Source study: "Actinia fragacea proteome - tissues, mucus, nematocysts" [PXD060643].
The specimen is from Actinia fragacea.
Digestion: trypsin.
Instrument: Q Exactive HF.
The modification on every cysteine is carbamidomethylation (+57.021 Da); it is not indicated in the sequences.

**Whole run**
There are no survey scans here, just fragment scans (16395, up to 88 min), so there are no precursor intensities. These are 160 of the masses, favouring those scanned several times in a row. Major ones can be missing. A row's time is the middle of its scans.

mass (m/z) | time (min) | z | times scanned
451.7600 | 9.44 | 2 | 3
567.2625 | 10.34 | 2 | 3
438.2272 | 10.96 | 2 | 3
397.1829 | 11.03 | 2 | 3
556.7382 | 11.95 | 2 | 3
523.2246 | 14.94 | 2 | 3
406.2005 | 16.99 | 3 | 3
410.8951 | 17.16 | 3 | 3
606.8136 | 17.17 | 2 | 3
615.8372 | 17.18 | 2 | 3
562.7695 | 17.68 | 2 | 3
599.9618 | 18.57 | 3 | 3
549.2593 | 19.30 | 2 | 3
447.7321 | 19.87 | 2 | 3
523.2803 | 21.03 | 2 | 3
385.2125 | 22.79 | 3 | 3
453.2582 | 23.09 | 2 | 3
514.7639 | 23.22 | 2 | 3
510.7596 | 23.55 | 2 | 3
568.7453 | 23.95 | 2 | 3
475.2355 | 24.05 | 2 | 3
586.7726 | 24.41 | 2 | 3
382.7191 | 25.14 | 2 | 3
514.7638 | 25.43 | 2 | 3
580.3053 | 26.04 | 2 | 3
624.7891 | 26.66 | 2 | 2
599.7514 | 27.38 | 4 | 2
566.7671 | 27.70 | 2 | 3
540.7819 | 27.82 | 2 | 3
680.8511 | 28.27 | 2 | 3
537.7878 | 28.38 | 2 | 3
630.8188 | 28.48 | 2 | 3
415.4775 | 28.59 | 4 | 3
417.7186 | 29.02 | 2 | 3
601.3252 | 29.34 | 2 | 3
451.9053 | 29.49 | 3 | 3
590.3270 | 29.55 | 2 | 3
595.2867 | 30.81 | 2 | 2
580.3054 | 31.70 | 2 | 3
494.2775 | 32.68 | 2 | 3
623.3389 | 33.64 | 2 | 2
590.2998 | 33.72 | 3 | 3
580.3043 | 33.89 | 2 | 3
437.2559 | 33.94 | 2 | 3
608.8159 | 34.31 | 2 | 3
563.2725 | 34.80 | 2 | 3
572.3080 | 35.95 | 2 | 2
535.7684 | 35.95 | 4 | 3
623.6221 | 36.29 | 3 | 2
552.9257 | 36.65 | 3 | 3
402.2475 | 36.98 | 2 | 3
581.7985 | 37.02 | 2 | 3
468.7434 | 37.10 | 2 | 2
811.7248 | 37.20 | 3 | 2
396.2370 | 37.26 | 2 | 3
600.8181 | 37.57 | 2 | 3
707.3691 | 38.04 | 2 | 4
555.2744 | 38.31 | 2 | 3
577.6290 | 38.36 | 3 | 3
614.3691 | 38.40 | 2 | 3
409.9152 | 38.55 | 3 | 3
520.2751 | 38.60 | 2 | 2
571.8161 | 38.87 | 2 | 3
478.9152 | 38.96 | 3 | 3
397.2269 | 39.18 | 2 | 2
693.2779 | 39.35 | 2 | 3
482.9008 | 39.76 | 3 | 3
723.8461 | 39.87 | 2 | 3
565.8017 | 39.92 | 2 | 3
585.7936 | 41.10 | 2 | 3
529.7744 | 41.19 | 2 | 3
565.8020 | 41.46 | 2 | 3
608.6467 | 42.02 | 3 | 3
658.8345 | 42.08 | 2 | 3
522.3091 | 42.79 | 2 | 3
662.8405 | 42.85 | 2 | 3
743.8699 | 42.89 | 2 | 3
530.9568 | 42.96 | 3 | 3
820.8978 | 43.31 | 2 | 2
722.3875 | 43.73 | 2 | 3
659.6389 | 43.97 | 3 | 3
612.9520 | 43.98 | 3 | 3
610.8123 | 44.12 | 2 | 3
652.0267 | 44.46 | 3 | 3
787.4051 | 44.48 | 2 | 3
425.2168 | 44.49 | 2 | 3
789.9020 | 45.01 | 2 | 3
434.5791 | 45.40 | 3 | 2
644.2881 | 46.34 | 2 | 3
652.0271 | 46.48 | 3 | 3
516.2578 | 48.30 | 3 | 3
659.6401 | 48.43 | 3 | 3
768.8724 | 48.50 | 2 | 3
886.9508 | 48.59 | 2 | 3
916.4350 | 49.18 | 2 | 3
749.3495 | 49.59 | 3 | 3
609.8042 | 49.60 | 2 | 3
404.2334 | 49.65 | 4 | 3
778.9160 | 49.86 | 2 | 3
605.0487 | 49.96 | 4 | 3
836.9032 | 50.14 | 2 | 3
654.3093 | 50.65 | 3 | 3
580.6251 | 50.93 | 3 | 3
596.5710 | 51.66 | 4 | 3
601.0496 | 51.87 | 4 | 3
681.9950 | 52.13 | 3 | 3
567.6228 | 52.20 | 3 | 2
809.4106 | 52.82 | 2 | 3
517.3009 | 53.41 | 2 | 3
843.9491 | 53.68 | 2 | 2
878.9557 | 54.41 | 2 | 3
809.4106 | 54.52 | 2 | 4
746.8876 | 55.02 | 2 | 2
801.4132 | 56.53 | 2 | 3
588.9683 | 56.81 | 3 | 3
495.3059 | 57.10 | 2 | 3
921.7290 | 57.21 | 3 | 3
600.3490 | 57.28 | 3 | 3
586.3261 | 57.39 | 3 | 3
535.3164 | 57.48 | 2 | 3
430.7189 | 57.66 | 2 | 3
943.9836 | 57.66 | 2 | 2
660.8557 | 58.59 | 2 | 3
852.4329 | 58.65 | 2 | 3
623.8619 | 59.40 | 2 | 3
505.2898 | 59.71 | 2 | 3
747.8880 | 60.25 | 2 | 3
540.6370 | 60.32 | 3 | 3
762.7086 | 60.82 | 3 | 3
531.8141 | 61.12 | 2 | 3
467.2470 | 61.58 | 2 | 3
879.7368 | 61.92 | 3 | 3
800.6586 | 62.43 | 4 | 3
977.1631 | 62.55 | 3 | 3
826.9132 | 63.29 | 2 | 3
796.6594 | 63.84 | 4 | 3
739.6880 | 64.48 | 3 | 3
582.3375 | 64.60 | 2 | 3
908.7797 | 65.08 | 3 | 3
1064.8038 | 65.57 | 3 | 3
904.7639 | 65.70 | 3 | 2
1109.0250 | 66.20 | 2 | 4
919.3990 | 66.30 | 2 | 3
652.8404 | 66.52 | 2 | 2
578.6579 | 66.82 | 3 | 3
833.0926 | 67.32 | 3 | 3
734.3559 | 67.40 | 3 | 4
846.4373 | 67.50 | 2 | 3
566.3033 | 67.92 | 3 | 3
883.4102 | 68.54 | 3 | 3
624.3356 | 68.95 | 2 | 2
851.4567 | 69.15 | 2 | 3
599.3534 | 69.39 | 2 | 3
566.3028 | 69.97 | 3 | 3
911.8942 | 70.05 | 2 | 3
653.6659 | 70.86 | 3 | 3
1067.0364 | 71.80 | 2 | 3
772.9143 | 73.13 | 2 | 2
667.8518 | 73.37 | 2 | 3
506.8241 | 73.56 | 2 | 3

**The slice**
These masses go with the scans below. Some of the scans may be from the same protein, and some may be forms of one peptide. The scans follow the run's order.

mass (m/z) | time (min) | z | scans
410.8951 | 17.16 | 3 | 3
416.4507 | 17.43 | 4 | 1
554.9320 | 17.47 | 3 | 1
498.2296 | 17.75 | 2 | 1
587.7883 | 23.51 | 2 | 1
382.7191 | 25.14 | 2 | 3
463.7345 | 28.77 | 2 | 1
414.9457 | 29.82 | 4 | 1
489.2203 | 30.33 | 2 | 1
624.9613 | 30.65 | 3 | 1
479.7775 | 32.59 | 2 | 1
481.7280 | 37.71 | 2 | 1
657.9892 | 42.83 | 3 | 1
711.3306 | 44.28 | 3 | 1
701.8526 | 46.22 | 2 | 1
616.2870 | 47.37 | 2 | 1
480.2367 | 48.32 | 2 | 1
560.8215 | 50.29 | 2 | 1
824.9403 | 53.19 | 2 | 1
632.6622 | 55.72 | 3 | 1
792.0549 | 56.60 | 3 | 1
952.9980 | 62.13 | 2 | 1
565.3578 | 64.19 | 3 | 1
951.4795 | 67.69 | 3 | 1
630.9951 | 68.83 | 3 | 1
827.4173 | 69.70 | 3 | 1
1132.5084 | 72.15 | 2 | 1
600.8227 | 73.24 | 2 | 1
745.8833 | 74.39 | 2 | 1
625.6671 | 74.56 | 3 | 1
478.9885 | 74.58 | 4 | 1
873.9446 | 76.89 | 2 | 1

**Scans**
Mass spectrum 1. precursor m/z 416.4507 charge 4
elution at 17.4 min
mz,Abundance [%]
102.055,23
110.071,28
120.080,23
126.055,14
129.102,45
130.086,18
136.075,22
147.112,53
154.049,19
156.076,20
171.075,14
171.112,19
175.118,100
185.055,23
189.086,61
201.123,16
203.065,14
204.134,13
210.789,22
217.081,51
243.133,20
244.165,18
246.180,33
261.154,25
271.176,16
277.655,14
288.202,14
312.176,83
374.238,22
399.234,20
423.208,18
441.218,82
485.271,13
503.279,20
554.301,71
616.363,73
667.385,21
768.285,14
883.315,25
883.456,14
Top hit: IDDGNHQSELIEHR 0.90
Protein: Spectrin alpha chain, non-erythrocytic 1-like (LOC116308157, A0A6P8J9G7, Actinia tenebrosa)
Peak annotations:
E immonium 102.055
H immonium 110.071
y1 175.118
a2 201.123
y4++ 277.655
y2 312.176
y3-H2O 423.208
y3 441.218
y4 554.301
y5 667.385
y7 883.456

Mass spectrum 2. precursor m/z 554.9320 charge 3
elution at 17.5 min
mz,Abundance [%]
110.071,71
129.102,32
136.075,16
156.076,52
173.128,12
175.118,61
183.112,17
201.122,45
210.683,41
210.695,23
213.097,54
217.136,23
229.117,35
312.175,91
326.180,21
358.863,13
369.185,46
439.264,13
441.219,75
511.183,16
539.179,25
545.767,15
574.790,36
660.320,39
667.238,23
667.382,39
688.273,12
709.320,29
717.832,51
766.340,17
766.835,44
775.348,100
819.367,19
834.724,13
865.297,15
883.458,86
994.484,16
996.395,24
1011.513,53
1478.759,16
The same neutral mass as scan 1, at another charge and at about the same time. Shared peaks include scan 1's y1, y2, y3, y5 and y7.
Top hit: IDDGNHQSELIEHR 0.99
Protein: Spectrin alpha chain, non-erythrocytic 1-like (LOC116308157, A0A6P8J9G7, Actinia tenebrosa)
Peak annotations:
H immonium 110.071
y1 175.118
a2 201.122
b2 229.117
y2 312.175
y3 441.219
y9++ 574.790
y11++ 660.320
y5 667.382
y12-NH3++ 709.320
y12++ 717.832
y13-H2O++ 766.340
y13-NH3++ 766.835
y13++ 775.348
y7 883.458
y8-NH3 994.484
b9 996.395
y8 1011.513

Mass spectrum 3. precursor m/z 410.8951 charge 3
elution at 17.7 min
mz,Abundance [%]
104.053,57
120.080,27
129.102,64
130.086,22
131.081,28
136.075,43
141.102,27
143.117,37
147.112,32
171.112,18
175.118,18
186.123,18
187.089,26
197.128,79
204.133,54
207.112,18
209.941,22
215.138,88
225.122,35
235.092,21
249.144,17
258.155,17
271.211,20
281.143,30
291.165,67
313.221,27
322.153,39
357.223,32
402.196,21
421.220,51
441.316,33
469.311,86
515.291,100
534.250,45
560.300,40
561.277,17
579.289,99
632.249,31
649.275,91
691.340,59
Top hit: KIAVGIDNESGK 0.99
Protein: DELTA-actitoxin-Afr1a (B9W5G6, Actinia fragacea)
Peak annotations:
y1-H2O 129.102
y1-NH3 130.086
y1 147.112
y2-H2O 186.123
y2 204.133
y3 291.165
b3 313.221
y4-H2O 402.196
a5 441.316
b5 469.311
y5 534.250
y6-NH3 632.249
y6 649.275

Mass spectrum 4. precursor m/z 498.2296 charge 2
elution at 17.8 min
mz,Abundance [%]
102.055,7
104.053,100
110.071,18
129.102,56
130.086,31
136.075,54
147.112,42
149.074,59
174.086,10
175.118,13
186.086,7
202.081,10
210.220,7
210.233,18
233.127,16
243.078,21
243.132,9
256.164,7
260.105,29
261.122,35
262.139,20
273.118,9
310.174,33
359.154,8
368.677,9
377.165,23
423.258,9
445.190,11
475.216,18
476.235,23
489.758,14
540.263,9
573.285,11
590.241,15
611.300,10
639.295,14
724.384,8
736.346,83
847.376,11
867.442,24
Top hit: MQPYVDDK 0.99
Protein: Spectrin alpha chain, non-erythrocytic 1-like (LOC116308157, A0A6P8J9G7, Actinia tenebrosa)
Peak annotations:
M immonium 104.053
y1-H2O 129.102
y1-NH3 130.086
Y immonium 136.075
y1 147.112
internal-PY-CO 233.127
b2-NH3 243.078
b2 260.105
internal-PY 261.122
y2 262.139
y3-H2O 359.154
y6++ 368.677
y3 377.165
internal-PYVD 475.216
y4 476.235
internal-PYVDD 590.241
y5 639.295
y6 736.346
y7-NH3 847.376

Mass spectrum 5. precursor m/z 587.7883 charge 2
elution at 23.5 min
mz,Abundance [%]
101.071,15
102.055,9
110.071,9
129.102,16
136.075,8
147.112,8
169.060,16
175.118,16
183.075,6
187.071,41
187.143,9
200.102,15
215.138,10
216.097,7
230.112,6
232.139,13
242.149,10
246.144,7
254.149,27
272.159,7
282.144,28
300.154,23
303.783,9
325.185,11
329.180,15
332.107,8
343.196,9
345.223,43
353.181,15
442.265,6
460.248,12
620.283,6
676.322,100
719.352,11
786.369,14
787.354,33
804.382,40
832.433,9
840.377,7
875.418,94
Top hit: EGIAQSEDIGR 0.99
Protein: Spectrin alpha chain, non-erythrocytic 1-like (LOC116308157, A0A6P8J9G7, Actinia tenebrosa)
Peak annotations:
Q immonium 101.071
a1 102.055
b2-H2O 169.060
y1 175.118
b2 187.071
internal-AQ 200.102
internal-QS 216.097
y2 232.139
internal-GIA 242.149
a3 272.159
b3-H2O 282.144
b3 300.154
internal-SED 332.107
y3 345.223
b4-H2O 353.181
y4 460.248
y6 676.322
y7-H2O 786.369
y7-NH3 787.354
y7 804.382
y8 875.418

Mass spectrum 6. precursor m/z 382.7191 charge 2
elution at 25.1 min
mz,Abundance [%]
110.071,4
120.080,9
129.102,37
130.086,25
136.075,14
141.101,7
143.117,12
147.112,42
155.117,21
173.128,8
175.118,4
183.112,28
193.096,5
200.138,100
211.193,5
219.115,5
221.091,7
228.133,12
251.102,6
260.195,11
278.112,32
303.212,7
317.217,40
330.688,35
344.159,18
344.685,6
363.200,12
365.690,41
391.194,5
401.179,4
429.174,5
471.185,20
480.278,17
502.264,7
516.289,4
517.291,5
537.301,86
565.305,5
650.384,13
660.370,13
Top hit: NLGYGLK 0.99
Protein: a variant or close relative of DELTA-actitoxin-Afr1a (B9W5G6, Actinia fragacea)
Peak annotations:
y1-H2O 129.102
y1-NH3 130.086
Y immonium 136.075
y1 147.112
internal-GY-CO 193.096
a2 200.138
internal-GY 221.091
b2 228.133
y2 260.195
internal-GYG 278.112
y3 317.217
internal-LGYG 391.194
y4 480.278
y5 537.301
y6 650.384

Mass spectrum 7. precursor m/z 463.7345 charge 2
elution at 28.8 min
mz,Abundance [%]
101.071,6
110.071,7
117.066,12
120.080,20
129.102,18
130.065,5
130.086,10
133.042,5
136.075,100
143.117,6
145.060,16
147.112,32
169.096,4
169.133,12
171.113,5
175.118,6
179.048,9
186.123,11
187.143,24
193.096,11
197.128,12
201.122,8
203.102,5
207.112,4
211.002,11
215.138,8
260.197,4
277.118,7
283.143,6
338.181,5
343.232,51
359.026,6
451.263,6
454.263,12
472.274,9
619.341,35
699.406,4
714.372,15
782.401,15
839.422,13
Top hit: SGYFEPVK 0.99
Protein: Caprin-1-like (LOC116302796, A0A6P8IND7, Actinia tenebrosa)
Peak annotations:
a2 117.066
F immonium 120.080
y1-H2O 129.102
y1-NH3 130.086
Y immonium 136.075
b2 145.060
y1 147.112
internal-PV-CO 169.133
internal-PV 197.128
internal-FE 277.118
y3 343.232
y4-H2O 454.263
y4 472.274
y5 619.341
y6 782.401
y7 839.422

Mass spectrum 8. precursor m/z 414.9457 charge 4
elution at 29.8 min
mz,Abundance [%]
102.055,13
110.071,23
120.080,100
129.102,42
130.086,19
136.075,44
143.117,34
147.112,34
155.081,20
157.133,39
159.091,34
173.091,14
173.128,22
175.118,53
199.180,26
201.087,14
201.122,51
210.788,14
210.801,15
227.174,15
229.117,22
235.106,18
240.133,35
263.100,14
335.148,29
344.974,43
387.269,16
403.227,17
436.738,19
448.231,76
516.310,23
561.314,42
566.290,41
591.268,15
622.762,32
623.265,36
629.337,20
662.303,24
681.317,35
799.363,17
Top hit: VEAIGDSWHAHCFK 0.90
Protein: PDZ and LIM domain protein 5-like isoform X2 (LOC116308055, A0A6P8J3P7, Actinia tenebrosa)
Peak annotations:
E immonium 102.055
H immonium 110.071
F immonium 120.080
y1-H2O 129.102
y1-NH3 130.086
y1 147.112
W immonium 159.091
a2 201.122
b2 229.117
y4 591.268
y10++ 622.762
y10++ M+1 623.265
y5 662.303
y6 799.363

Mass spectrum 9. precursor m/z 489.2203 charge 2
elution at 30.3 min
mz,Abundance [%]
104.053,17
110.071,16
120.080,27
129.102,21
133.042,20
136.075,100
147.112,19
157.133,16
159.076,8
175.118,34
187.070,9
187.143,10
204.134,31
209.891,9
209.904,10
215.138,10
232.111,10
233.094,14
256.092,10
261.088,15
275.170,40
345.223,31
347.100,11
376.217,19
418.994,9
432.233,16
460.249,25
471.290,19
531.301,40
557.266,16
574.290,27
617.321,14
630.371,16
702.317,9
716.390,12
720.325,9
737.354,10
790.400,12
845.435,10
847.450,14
Top hit: [Gln->pyro-Glu]-QEYNDGLR 0.99
Protein: Spectrin alpha chain, non-erythrocytic 1-like (LOC116308157, A0A6P8J9G7, Actinia tenebrosa)
Peak annotations:
Y immonium 136.075
y1 175.118
y3 345.223
y4 460.249
y5-NH3 557.266
y5 574.290
y6-NH3 720.325
y6 737.354

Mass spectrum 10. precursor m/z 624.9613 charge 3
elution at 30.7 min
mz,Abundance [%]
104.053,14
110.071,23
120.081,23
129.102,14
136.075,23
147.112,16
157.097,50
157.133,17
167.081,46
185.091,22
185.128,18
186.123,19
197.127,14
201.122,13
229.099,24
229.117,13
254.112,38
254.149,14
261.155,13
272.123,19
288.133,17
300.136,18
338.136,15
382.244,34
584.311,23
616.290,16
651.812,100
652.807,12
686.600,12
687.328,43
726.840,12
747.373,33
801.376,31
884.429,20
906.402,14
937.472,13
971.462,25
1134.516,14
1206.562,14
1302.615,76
Top hit: PSSPMAPAYSHYTGGPPR 0.99
Protein: PDZ and LIM domain protein 5-like isoform X2 (LOC116308055, A0A6P8J3P7, Actinia tenebrosa)
Peak annotations:
M immonium 104.053
H immonium 110.071
Y immonium 136.075
a2 157.097
b2-H2O 167.081
b2 185.091
internal-PM 229.099
b3-H2O 254.112
b3 272.123
internal-PMA 300.136
y6 584.311
y12++ 651.812
y13++ 687.328
y7 747.373
y15++ 801.376
y8 884.429
y9 971.462
y10 1134.516
y12 1302.615

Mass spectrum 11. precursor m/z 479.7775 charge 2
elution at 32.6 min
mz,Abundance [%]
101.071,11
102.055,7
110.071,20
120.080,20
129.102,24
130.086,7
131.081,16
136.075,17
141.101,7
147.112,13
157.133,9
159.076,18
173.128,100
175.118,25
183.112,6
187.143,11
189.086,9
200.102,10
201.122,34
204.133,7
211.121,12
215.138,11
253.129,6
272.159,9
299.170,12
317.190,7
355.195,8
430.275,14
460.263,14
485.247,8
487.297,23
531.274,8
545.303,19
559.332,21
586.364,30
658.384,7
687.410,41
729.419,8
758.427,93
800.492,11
Top hit: TVAQVWVR 0.98
Protein: Aminopeptidase NAALADL1 (LOC116299362, A0A6P8I5P1, Actinia tenebrosa)
Peak annotations:
Q immonium 101.071
a2 173.128
y1 175.118
b2-H2O 183.112
internal-AQ 200.102
b2 201.122
b3 272.159
internal-VAQ 299.170
y3 460.263
internal-AQVW 485.247
y4 559.332
y6 758.427

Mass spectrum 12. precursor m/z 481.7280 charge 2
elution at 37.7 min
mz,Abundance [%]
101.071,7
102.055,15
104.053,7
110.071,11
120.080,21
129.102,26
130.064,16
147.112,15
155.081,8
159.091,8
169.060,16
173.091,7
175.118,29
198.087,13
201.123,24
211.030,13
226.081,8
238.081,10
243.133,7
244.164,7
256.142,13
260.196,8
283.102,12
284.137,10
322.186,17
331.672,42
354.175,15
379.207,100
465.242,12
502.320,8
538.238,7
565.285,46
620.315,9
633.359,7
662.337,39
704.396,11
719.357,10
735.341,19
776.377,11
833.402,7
Top hit: EGGGPWGFR 0.99
Protein: PDZ and LIM domain protein 5-like isoform X2 (LOC116308055, A0A6P8J3P7, Actinia tenebrosa)
Peak annotations:
a1 102.055
F immonium 120.080
internal-GP 155.081
W immonium 159.091
b2-H2O 169.060
y1 175.118
b3-H2O 226.081
internal-PW-CO 256.142
b4-H2O 283.102
internal-PW 284.137
y2 322.186
y5++ 331.672
y3 379.207
y4 565.285
y5 662.337
y6 719.357
y7 776.377
y8 833.402

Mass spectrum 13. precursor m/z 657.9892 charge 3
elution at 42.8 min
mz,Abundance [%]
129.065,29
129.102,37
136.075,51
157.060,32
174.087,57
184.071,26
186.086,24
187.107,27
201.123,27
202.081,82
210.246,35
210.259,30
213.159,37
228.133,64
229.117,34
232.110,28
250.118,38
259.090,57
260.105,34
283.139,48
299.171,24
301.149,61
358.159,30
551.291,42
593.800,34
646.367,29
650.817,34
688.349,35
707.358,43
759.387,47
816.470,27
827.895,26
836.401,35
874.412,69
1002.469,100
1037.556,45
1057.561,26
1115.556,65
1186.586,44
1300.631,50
Top hit: NSVEEINALQDAHTQFR 0.99
Protein: Spectrin alpha chain, non-erythrocytic 1-like (LOC116308157, A0A6P8J9G7, Actinia tenebrosa)
Peak annotations:
a2 174.087
b2-H2O 184.071
internal-NA 186.086
internal-SV 187.107
internal-VE-CO 201.123
b2 202.081
internal-IN 228.133
internal-VE 229.117
internal-EE 259.090
b3-H2O 283.139
internal-INA 299.171
b3 301.149
internal-VEE 358.159
y4 551.291
y10++ 593.800
y11++ 650.817
y5 688.349
y12++ 707.358
y6 759.387
y14-NH3++ 827.895
y14++ 836.401
y7 874.412
y8 1002.469
y9 1115.556
y10 1186.586
y11 1300.631

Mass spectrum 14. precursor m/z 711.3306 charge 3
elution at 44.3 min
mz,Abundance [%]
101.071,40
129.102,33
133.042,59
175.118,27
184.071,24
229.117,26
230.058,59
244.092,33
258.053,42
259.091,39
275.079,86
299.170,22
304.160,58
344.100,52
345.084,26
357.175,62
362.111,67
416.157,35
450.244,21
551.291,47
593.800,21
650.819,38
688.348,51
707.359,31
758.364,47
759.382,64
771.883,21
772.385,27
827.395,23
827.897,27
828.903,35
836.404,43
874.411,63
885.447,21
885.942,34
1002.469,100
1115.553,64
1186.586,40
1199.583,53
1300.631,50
Against scan 13, the neutral mass is about 160.02 Da heavier. Recurring here: scan 13's y8, y9, y10, y10++, y11, y11++, y12++ and y14++. Moved by the same mass: scan 13's b2 to 362.111 (b3 here).
Top hit: CNSVEEINALQDAHTQFR 0.99
Protein: Spectrin alpha chain, non-erythrocytic 1-like (LOC116308157, A0A6P8J9G7, Actinia tenebrosa)
Peak annotations:
Q immonium 101.071
a1 133.042
y1 175.118
internal-VE 229.117
internal-QD 244.092
b2-NH3 258.053
internal-EE 259.091
b2 275.079
internal-INA 299.170
b3-H2O 344.100
b3-NH3 345.084
internal-EIN 357.175
b3 362.111
y3 450.244
y4 551.291
y10++ 593.800
y11++ 650.819
y5 688.348
y12++ 707.359
y6 759.382
y13++ 771.883
y13++ M+1 772.385
y14-H2O++ 827.395
y14-NH3++ 827.897
y14++ 836.404
y7 874.411
y15++ 885.942
y8 1002.469
y9 1115.553
y10 1186.586
y11 1300.631

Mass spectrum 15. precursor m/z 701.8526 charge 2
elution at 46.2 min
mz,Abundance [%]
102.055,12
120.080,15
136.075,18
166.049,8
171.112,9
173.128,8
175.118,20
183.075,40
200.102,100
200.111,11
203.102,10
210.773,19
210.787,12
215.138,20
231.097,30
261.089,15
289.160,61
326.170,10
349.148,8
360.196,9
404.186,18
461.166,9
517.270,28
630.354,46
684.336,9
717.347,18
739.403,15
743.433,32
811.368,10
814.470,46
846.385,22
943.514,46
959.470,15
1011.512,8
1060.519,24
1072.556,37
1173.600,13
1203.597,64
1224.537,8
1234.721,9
Top hit: AQMEEALILDNR 0.99
Protein: Spectrin alpha chain, non-erythrocytic 1-like (LOC116308157, A0A6P8J9G7, Actinia tenebrosa)
Peak annotations:
E immonium 102.055
y1 175.118
b2-NH3 183.075
b2 200.102
internal-ME 261.089
y2 289.160
y3 404.186
internal-MEEA 461.166
y4 517.270
y5 630.354
y6 743.433
y7 814.470
y8 943.514
y9 1072.556
y10 1203.597

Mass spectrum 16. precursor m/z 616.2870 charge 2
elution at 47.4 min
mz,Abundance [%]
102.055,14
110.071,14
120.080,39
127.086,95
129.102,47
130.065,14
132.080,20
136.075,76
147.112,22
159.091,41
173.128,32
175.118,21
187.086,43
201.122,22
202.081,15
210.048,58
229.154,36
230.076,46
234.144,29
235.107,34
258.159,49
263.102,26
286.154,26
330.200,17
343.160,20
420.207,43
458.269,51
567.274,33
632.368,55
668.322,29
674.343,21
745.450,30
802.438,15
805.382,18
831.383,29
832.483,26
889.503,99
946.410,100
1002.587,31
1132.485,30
Top hit: VWDYTFGESK 0.99
Protein: Actin-related protein 2 (LOC116289565, A0A6P8HB76, Actinia tenebrosa)
Peak annotations:
E immonium 102.055
F immonium 120.080
y1-H2O 129.102
Y immonium 136.075
y1 147.112
W immonium 159.091
y2 234.144
a2 258.159
b2 286.154
y4 420.207
y5 567.274
y6 668.322
y7 831.383
y8 946.410
y9 1132.485

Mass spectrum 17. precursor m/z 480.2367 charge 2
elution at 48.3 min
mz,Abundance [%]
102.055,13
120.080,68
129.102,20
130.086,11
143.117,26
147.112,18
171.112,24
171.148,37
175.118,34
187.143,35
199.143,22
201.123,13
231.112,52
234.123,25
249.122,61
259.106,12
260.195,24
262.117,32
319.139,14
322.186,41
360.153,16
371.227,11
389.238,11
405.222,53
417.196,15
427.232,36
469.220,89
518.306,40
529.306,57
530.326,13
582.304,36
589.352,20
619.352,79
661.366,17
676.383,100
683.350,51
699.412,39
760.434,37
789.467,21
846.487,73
Top hit: EFTIM[Oxidation]FR 0.99
Protein: Spectrin alpha chain, non-erythrocytic 1-like (LOC116308157, A0A6P8J9G7, Actinia tenebrosa)
Peak annotations:
a1 102.055
F immonium 120.080
y1 175.118
a2 249.122
b2-H2O 259.106
y2 322.186
b3-H2O 360.153
y3-CH4SO 405.222
y3 469.220
y4-CH4SO 518.306
y4 582.304
y5-CH4SO 619.352
y5 683.350
Likely co-fragmented peptide: LGISSLELK (2+), giving y1 147.112, b2 171.112, y2 260.195, b4 371.227, y3 389.238, y5 589.352, y6 676.383, y7 789.467, y8 846.487

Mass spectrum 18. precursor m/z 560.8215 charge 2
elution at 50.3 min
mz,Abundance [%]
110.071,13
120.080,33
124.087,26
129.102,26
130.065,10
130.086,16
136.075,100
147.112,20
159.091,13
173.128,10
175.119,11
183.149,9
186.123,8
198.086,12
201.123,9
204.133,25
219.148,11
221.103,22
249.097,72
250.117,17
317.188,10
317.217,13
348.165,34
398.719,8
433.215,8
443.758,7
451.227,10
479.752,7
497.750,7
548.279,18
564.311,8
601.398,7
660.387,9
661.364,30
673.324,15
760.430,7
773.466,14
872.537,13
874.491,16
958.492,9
Top hit: [Gln->pyro-Glu]-QHVIETLIGK 0.99
Protein: T-complex protein 1 subunit epsilon (LOC116295640, A0A6P8I3I3, Actinia tenebrosa)
Peak annotations:
H immonium 110.071
y1-H2O 129.102
y1-NH3 130.086
y1 147.112
y2-H2O 186.123
y2 204.133
a2 221.103
b2 249.097
y3 317.217
b3 348.165
y6 660.387
b6-H2O 673.324
y7 773.466
y8 872.537

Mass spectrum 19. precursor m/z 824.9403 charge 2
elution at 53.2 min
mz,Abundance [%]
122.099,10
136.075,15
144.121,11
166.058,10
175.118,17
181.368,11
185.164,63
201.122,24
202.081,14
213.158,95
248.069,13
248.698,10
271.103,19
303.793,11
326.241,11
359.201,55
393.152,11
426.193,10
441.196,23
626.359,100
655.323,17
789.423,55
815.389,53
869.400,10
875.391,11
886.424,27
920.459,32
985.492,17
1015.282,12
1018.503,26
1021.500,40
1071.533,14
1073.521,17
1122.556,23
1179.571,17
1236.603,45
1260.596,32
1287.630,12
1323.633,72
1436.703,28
Top hit: IVLSGGTTMYPGLPSR 0.99
Protein: Actin-related protein 2 (LOC116289565, A0A6P8HB76, Actinia tenebrosa)
Peak annotations:
Y immonium 136.075
y1 175.118
a2 185.164
internal-LS 201.122
internal-SGG 202.081
b2 213.158
b3 326.241
y3 359.201
y6 626.359
y7 789.423
y8 920.459
y9 1021.500
y10 1122.556
y11 1179.571
y12 1236.603
y13 1323.633
y14 1436.703

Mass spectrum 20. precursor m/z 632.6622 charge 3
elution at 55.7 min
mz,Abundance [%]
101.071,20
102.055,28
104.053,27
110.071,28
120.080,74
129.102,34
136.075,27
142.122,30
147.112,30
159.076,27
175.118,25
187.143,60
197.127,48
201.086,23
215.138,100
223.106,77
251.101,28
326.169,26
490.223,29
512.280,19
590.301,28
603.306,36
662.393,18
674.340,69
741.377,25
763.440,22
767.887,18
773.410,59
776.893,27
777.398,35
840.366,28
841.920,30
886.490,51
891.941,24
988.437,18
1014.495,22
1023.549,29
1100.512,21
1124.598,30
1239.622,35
Top hit: LTEAEIDTHLVAIAERD 0.99
Protein: Proteasome subunit alpha type (LOC116294897, A0A6P8HSN0, Actinia tenebrosa)
Peak annotations:
E immonium 102.055
H immonium 110.071
a2 187.143
b2-H2O 197.127
internal-EA 201.086
b2 215.138
b3-H2O 326.169
y4 490.223
y9++ 512.280
y5 603.306
y6 674.340
y13++ 741.377
y14-H2O++ 767.887
y7 773.410
y14++ 776.893
y14++ M+1 777.398
y8 886.490
y16++ 891.941
y9 1023.549
y10 1124.598
y11 1239.622

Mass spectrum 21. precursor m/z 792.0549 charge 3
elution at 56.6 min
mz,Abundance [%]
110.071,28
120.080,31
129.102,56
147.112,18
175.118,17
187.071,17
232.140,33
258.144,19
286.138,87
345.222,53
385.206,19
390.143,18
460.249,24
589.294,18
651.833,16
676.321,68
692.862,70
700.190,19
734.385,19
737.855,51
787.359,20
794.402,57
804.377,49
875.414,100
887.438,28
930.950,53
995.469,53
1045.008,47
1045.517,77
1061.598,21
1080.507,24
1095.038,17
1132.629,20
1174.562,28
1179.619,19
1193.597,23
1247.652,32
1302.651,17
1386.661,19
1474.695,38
Relative to scan 5, this peptide measures about 1199.58 Da heavier. Shared peaks include scan 5's y1, y2, y3, y4, y6, y7 and y8. Moved by the same mass: that scan's b2 to 1386.661 (b13 here).
Top hit: ADVVESWIGDKEGIAQSEDIGR 0.99
Protein: Spectrin alpha chain, non-erythrocytic 1-like (LOC116308157, A0A6P8J9G7, Actinia tenebrosa)
Peak annotations:
y1 175.118
b2 187.071
y2 232.140
a3 258.144
b3 286.138
y3 345.222
b4 385.206
y4 460.249
y5 589.294
y12++ 651.833
y6 676.321
y14++ 737.855
b7 787.359
y15++ 794.402
y7 804.377
y8 875.414
y16++ 887.438
y17++ 930.950
y18++ 995.469
y19++ 1045.008
y10 1045.517
y11 1174.562
y12 1302.651
b13 1386.661
y14 1474.695

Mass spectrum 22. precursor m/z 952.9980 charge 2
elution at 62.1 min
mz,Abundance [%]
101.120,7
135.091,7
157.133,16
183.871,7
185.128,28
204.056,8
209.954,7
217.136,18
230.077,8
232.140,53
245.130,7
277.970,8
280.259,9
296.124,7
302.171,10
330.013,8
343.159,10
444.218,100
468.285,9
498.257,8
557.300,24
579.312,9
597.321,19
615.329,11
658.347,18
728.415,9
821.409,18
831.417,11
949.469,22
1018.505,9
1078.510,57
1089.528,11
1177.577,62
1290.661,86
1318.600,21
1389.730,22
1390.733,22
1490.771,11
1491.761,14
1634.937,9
Top hit: AIETTVLVEQYTLPDGR 0.99
Protein: Actin-related protein 2 (LOC116289565, A0A6P8HB76, Actinia tenebrosa)
Peak annotations:
a2 157.133
b2 185.128
y2 232.140
internal-TTV 302.171
y4 444.218
b5-H2O 498.257
y5 557.300
b6-H2O 597.321
b6 615.329
y6 658.347
b7 728.415
y7 821.409
y8 949.469
y9 1078.510
y10 1177.577
y11 1290.661
y12 1389.730
y12 M+1 1390.733
y13 1490.771

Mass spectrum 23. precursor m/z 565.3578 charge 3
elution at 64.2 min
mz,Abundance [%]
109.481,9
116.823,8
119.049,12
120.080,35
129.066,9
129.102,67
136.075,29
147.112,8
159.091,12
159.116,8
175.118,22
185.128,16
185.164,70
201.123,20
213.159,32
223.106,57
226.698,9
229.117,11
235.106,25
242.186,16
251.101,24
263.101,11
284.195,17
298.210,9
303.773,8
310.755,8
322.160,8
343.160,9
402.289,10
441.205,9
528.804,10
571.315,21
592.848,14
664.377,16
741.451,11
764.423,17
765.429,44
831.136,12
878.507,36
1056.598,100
Top hit: IVAILKPGETILSAIR 0.90
Protein: CD2 antigen cytoplasmic tail-binding protein 2-like (LOC116291228, A0A6P8HCS2, Actinia tenebrosa)
Peak annotations:
y1 175.118
a2 185.164
b2 213.159
b3 284.195
internal-AIL 298.210
y10++ 528.804
y11++ 592.848
y14++ 741.451
y10 1056.598

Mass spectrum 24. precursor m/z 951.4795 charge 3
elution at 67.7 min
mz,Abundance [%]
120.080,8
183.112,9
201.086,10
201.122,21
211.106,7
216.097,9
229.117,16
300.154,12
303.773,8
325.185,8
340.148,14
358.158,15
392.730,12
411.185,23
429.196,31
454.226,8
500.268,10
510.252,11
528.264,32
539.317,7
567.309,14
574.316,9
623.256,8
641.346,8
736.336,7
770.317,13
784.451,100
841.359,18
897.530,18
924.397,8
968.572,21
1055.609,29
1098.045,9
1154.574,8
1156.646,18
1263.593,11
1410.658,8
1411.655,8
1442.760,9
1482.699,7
Top hit: EVEAVIPDHCIFATNTSALPINEIAK 0.90
Protein: Trifunctional enzyme subunit alpha, mitochondrial (LOC116304116, A0A6P8ITU5, Actinia tenebrosa)
Peak annotations:
F immonium 120.080
internal-EA 201.086
a2 201.122
b2-H2O 211.106
internal-TN 216.097
b2 229.117
internal-VEA 300.154
internal-PIN 325.185
b3-H2O 340.148
b3 358.158
y7++ 392.730
b4-H2O 411.185
b4 429.196
internal-PINE 454.226
a5 500.268
b5-H2O 510.252
b5 528.264
internal-PINEI 567.309
y5 574.316
internal-PDHCI 623.256
b6 641.346
y7 784.451
y8 897.530
y9 968.572
y10 1055.609
y20-NH3++ 1098.045
y21-NH3++ 1154.574
y11 1156.646
b11 1263.593
b12 1410.658
b12 M+1 1411.655

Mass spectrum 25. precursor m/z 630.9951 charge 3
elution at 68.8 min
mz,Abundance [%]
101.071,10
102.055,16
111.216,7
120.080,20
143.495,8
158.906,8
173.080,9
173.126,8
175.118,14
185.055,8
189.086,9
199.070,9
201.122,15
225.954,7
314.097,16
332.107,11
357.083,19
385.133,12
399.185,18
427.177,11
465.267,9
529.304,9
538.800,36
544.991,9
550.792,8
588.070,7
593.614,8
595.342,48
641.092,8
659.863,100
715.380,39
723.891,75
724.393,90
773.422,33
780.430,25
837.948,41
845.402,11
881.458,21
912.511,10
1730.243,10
Top hit: ESDLQELFRPFGPISR 0.99
Protein: Eukaryotic translation initiation factor 3 subunit G (LOC116300807, A0A6P8IFV1, Actinia tenebrosa)
Peak annotations:
Q immonium 101.071
a1 102.055
F immonium 120.080
internal-IS-CO 173.126
y1 175.118
a2 189.086
b2-H2O 199.070
internal-IS 201.122
b3-H2O 314.097
b3 332.107
b4-H2O 427.177
y8++ 465.267
y5 529.304
y9++ 538.800
y10++ 595.342
y11++ 659.863
y12-NH3++ 715.380
y12++ 723.891
y12++ M+1 724.393
y7 773.422
y13++ 780.430
y14++ 837.948
y15++ 881.458

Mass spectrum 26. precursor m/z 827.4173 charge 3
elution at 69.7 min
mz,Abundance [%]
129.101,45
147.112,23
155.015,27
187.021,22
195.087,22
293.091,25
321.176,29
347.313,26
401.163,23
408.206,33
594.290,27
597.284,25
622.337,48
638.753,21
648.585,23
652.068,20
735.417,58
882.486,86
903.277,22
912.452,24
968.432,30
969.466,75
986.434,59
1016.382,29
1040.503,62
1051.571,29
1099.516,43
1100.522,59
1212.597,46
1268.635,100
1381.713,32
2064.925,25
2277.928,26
Top hit: DKPGPDSSTTIIGDDVFLTLSSSK 0.90
Protein: Eukaryotic translation initiation factor 3 subunit G (LOC116300807, A0A6P8IFV1, Actinia tenebrosa)
Peak annotations:
y1-H2O 129.101
y1 147.112
y3 321.176
internal-IGDD 401.163
y4 408.206
y6 622.337
y7 735.417
y8 882.486
b10-H2O 968.432
b10 986.434
b11 1099.516
b12 1212.597
y12 1268.635
y13 1381.713

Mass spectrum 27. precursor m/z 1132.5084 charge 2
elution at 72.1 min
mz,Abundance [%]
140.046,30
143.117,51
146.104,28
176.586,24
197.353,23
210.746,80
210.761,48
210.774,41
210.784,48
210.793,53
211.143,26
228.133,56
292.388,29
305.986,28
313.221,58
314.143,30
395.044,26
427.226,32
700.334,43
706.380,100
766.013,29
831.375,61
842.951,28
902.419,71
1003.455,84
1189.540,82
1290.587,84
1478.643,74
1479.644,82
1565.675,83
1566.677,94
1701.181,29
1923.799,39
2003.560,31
Top hit: AVGIDNESGMTWTAMNTYFR 0.99
Protein: a variant or close relative of DELTA-actitoxin-Afr1a (B9W5G6, Actinia fragacea)
Peak annotations:
a2 143.117
b3 228.133
y5 700.334
y6 831.375
y7 902.419
y8 1003.455
y9 1189.540
y10 1290.587
y12 1478.643
y12 M+1 1479.644
y13 1565.675
y13 M+1 1566.677
y16 1923.799

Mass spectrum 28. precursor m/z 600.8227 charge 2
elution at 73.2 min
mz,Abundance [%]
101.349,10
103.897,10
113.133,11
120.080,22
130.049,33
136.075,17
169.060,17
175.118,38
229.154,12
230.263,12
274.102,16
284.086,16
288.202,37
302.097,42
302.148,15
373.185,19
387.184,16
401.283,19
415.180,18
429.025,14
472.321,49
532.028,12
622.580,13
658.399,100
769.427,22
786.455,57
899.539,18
Top hit: [Acetyl]-SGDLQWAIIR 0.99
Protein: Large ribosomal subunit protein eL28 (LOC116294972, A0A6P8HSX0, Actinia tenebrosa)
Peak annotations:
b1 130.049
b2-H2O 169.060
y1 175.118
a3 274.102
b3-H2O 284.086
y2 288.202
b3 302.097
a4 387.184
y3 401.283
b4 415.180
y4 472.321
y5 658.399
y6-NH3 769.427
y6 786.455
y7 899.539

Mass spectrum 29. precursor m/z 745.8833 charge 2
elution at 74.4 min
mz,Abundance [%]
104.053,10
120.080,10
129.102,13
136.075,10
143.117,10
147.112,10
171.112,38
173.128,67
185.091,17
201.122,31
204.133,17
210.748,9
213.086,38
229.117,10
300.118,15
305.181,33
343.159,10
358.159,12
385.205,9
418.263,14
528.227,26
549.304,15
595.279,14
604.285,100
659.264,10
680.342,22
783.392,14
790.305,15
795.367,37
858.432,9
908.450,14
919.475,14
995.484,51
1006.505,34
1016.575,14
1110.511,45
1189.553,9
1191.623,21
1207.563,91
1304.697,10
Top hit: IGLPDSLDMMLTGK 0.99
Protein: Trifunctional enzyme subunit alpha, mitochondrial (LOC116304116, A0A6P8ITU5, Actinia tenebrosa)
Peak annotations:
M immonium 104.053
y1-H2O 129.102
a2 143.117
y1 147.112
b2 171.112
internal-SL-CO 173.128
internal-PD-CO 185.091
internal-SL 201.122
y2 204.133
internal-PD 213.086
internal-LD 229.117
internal-PDS 300.118
y3 305.181
y4 418.263
internal-PDSLD 528.227
y5 549.304
y11-H2O++ 595.279
y11++ 604.285
internal-PDSLDM 659.264
y6 680.342
y7 795.367
y8 908.450
y9 995.484
y10 1110.511
y11-H2O 1189.553
y11 1207.563

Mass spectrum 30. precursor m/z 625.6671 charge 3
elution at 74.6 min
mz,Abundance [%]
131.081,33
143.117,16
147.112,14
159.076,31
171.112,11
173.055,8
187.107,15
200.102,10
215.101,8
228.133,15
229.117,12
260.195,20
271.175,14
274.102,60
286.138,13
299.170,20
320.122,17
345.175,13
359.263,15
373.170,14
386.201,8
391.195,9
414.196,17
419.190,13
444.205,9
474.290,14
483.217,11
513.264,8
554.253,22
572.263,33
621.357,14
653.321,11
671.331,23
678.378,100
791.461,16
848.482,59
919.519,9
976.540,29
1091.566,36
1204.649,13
Top hit: SADVAGAVIDGAGLGFDVLK 0.99
Protein: DELTA-actitoxin-Afr1a (B9W5G6, Actinia fragacea)
Peak annotations:
a2 131.081
internal-VA-CO 143.117
y1 147.112
b2 159.076
internal-VA 171.112
internal-DG 173.055
internal-DV-CO 187.107
internal-AGA 200.102
internal-DV 215.101
internal-VAG 228.133
internal-ID 229.117
y2 260.195
b3 274.102
internal-ADV 286.138
internal-VAGA 299.170
internal-GFD 320.122
a4 345.175
y3 359.263
b4 373.170
internal-GFDV 419.190
b5 444.205
y4 474.290
b6-H2O 483.217
b7-H2O 554.253
b7 572.263
y5 621.357
b8-H2O 653.321
b8 671.331
y6 678.378
y7 791.461
y8 848.482
y9 919.519
y10 976.540
y11 1091.566
y12 1204.649

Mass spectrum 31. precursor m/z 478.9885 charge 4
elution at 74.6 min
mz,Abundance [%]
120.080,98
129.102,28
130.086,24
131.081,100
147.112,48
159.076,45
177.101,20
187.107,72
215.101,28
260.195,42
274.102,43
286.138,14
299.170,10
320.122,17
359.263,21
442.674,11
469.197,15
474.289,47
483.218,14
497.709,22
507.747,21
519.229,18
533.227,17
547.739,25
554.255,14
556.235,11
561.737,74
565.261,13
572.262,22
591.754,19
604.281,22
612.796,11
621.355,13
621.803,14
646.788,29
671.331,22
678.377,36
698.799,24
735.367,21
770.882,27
Against scan 30, the neutral mass is about 37.95 Da heavier. Shared peaks include scan 30's b7, b8, y1, y2, y3, y4, y5 and y6.
Top hit: SADVAGAVIDGAGLGFDVLK plus a calcium ion in place of two protons (+37.947 Da), site not determined 0.90
Protein: DELTA-actitoxin-Afr1a (B9W5G6, Actinia fragacea)
Peak annotations:
F immonium 120.080
y1-H2O 129.102
y1-NH3 130.086
a2 131.081
y1 147.112
b2 159.076
internal-DV-CO 187.107
internal-DV 215.101
y2 260.195
b3 274.102
internal-ADV 286.138
internal-VAGA 299.170
internal-GFD 320.122
y3 359.263
y4 474.289
b6-H2O 483.218
b7-H2O 554.255
y11++ 565.261
b7 572.262
y12-H2O++ 612.796
y5 621.355
y12++ 621.803
b8 671.331
y6 678.377
y15++ 735.367
y16++ 770.882

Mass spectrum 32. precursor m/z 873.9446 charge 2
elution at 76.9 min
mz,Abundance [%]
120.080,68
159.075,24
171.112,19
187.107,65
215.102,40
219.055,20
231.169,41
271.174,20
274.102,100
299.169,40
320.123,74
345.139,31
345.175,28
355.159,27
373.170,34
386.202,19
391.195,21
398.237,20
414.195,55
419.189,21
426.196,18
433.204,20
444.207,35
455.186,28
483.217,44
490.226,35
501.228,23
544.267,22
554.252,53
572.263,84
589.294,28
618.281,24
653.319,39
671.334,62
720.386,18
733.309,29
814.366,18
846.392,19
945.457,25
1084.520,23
Against scan 30, the neutral mass is about 128.10 Da lighter. Shared peaks include scan 30's b2, b3, b4, b5, b7 and b8. Moved by the same mass: scan 30's y8 to 720.386 (y7 here).
Top hit: SADVAGAVIDGAGLGFDVL 0.90
Protein: DELTA-actitoxin-Afr1a (B9W5G6, Actinia fragacea)
Peak annotations:
F immonium 120.080
b2 159.075
internal-VA 171.112
internal-DV-CO 187.107
internal-DV 215.102
y2 231.169
b3 274.102
internal-VAGA 299.169
internal-GFD 320.123
a4 345.175
b4-H2O 355.159
b4 373.170
internal-GFDV 419.189
b5-H2O 426.196
internal-LGFD 433.204
b5 444.207
b6-H2O 483.217
b6 501.228
a7 544.267
b7-H2O 554.252
b7 572.263
b8-H2O 653.319
b8 671.334
y7 720.386
y10-H2O 945.457
b13 1084.520

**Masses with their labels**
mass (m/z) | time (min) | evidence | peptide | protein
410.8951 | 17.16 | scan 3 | KIAVGIDNESGK | DELTA-actitoxin-Afr1a (B9W5G6)
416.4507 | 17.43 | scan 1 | IDDGNHQSELIEHR | Spectrin alpha chain, non-erythrocytic 1-like (A0A6P8J9G7)
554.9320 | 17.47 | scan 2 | IDDGNHQSELIEHR | Spectrin alpha chain, non-erythrocytic 1-like (A0A6P8J9G7)
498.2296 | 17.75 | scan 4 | MQPYVDDK | Spectrin alpha chain, non-erythrocytic 1-like (A0A6P8J9G7)
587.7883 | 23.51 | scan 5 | EGIAQSEDIGR | Spectrin alpha chain, non-erythrocytic 1-like (A0A6P8J9G7)
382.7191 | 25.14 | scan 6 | NLGYGLK | a variant or close relative of DELTA-actitoxin-Afr1a (B9W5G6)
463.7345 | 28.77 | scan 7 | SGYFEPVK | Caprin-1-like (A0A6P8IND7)
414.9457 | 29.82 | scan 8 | VEAIGDSWHAHCFK | PDZ and LIM domain protein 5-like isoform X2 (A0A6P8J3P7)
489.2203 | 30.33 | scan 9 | [Gln->pyro-Glu]-QEYNDGLR | Spectrin alpha chain, non-erythrocytic 1-like (A0A6P8J9G7)
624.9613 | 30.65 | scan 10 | PSSPMAPAYSHYTGGPPR | PDZ and LIM domain protein 5-like isoform X2 (A0A6P8J3P7)
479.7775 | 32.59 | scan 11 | TVAQVWVR | Aminopeptidase NAALADL1 (A0A6P8I5P1)
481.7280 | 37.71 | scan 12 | EGGGPWGFR | PDZ and LIM domain protein 5-like isoform X2 (A0A6P8J3P7)
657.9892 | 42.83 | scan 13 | NSVEEINALQDAHTQFR | Spectrin alpha chain, non-erythrocytic 1-like (A0A6P8J9G7)
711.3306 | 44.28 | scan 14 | CNSVEEINALQDAHTQFR | Spectrin alpha chain, non-erythrocytic 1-like (A0A6P8J9G7)
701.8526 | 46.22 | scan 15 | AQMEEALILDNR | Spectrin alpha chain, non-erythrocytic 1-like (A0A6P8J9G7)
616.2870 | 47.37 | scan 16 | VWDYTFGESK | Actin-related protein 2 (A0A6P8HB76)
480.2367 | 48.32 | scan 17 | EFTIM[Oxidation]FR | Spectrin alpha chain, non-erythrocytic 1-like (A0A6P8J9G7)
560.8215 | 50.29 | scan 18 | [Gln->pyro-Glu]-QHVIETLIGK | T-complex protein 1 subunit epsilon (A0A6P8I3I3)
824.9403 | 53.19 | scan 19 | IVLSGGTTMYPGLPSR | Actin-related protein 2 (A0A6P8HB76)
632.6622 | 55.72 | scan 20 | LTEAEIDTHLVAIAERD | Proteasome subunit alpha type (A0A6P8HSN0)
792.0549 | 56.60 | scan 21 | ADVVESWIGDKEGIAQSEDIGR | Spectrin alpha chain, non-erythrocytic 1-like (A0A6P8J9G7)
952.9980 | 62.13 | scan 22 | AIETTVLVEQYTLPDGR | Actin-related protein 2 (A0A6P8HB76)
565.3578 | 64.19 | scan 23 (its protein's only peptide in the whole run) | IVAILKPGETILSAIR | CD2 antigen cytoplasmic tail-binding protein 2-like (A0A6P8HCS2) (rests on one peptide)
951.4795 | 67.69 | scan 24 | EVEAVIPDHCIFATNTSALPINEIAK | Trifunctional enzyme subunit alpha, mitochondrial (A0A6P8ITU5)
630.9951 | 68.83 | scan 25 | ESDLQELFRPFGPISR | Eukaryotic translation initiation factor 3 subunit G (A0A6P8IFV1)
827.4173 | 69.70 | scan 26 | DKPGPDSSTTIIGDDVFLTLSSSK | Eukaryotic translation initiation factor 3 subunit G (A0A6P8IFV1)
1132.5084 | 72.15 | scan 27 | AVGIDNESGMTWTAMNTYFR | a variant or close relative of DELTA-actitoxin-Afr1a (B9W5G6)
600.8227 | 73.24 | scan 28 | [Acetyl]-SGDLQWAIIR | Large ribosomal subunit protein eL28 (A0A6P8HSX0)
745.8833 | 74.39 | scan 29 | IGLPDSLDMMLTGK | Trifunctional enzyme subunit alpha, mitochondrial (A0A6P8ITU5)
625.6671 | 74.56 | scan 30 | SADVAGAVIDGAGLGFDVLK | DELTA-actitoxin-Afr1a (B9W5G6)
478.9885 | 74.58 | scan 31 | SADVAGAVIDGAGLGFDVLK with a calcium ion in place of two protons (+37.947 Da) (unlocalised) | DELTA-actitoxin-Afr1a (B9W5G6)
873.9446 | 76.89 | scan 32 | SADVAGAVIDGAGLGFDVL | DELTA-actitoxin-Afr1a (B9W5G6)

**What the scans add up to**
- Scans 1, 2, 4, 5, 9, 13, 14, 15, 17 and 21: 9 peptides of Spectrin alpha chain, non-erythrocytic 1-like (LOC116308157, A0A6P8J9G7, Actinia tenebrosa). These scans cover residues 1883-1896, 1931-1952, 2066-2083, 2146-2153, 2210-2221, 2267-2273 and 2386-2393 of its 2414 residues.
- Scans 3, 6, 27, 30, 31 and 32: 5 peptides of DELTA-actitoxin-Afr1a (B9W5G6, Actinia fragacea) or of its close relatives.
- Scans 8, 10 and 12: 3 peptides of PDZ and LIM domain protein 5-like isoform X2 (LOC116308055, A0A6P8J3P7, Actinia tenebrosa). These scans cover residues 13-21, 155-172 and 545-558 of its 586 residues.
- Scans 16, 19 and 22: 3 peptides of Actin-related protein 2 (LOC116289565, A0A6P8HB76, Actinia tenebrosa). These scans cover residues 88-97, 234-250 and 301-316 of its 394 residues.
- Scans 24 and 29: 2 peptides of Trifunctional enzyme subunit alpha, mitochondrial (LOC116304116, A0A6P8ITU5, Actinia tenebrosa). These scans cover residues 200-213 and 472-497 of its 772 residues.
- Scans 25 and 26: 2 peptides of Eukaryotic translation initiation factor 3 subunit G (LOC116300807, A0A6P8IFV1, Actinia tenebrosa). These scans cover residues 88-111 and 224-239 of its 293 residues.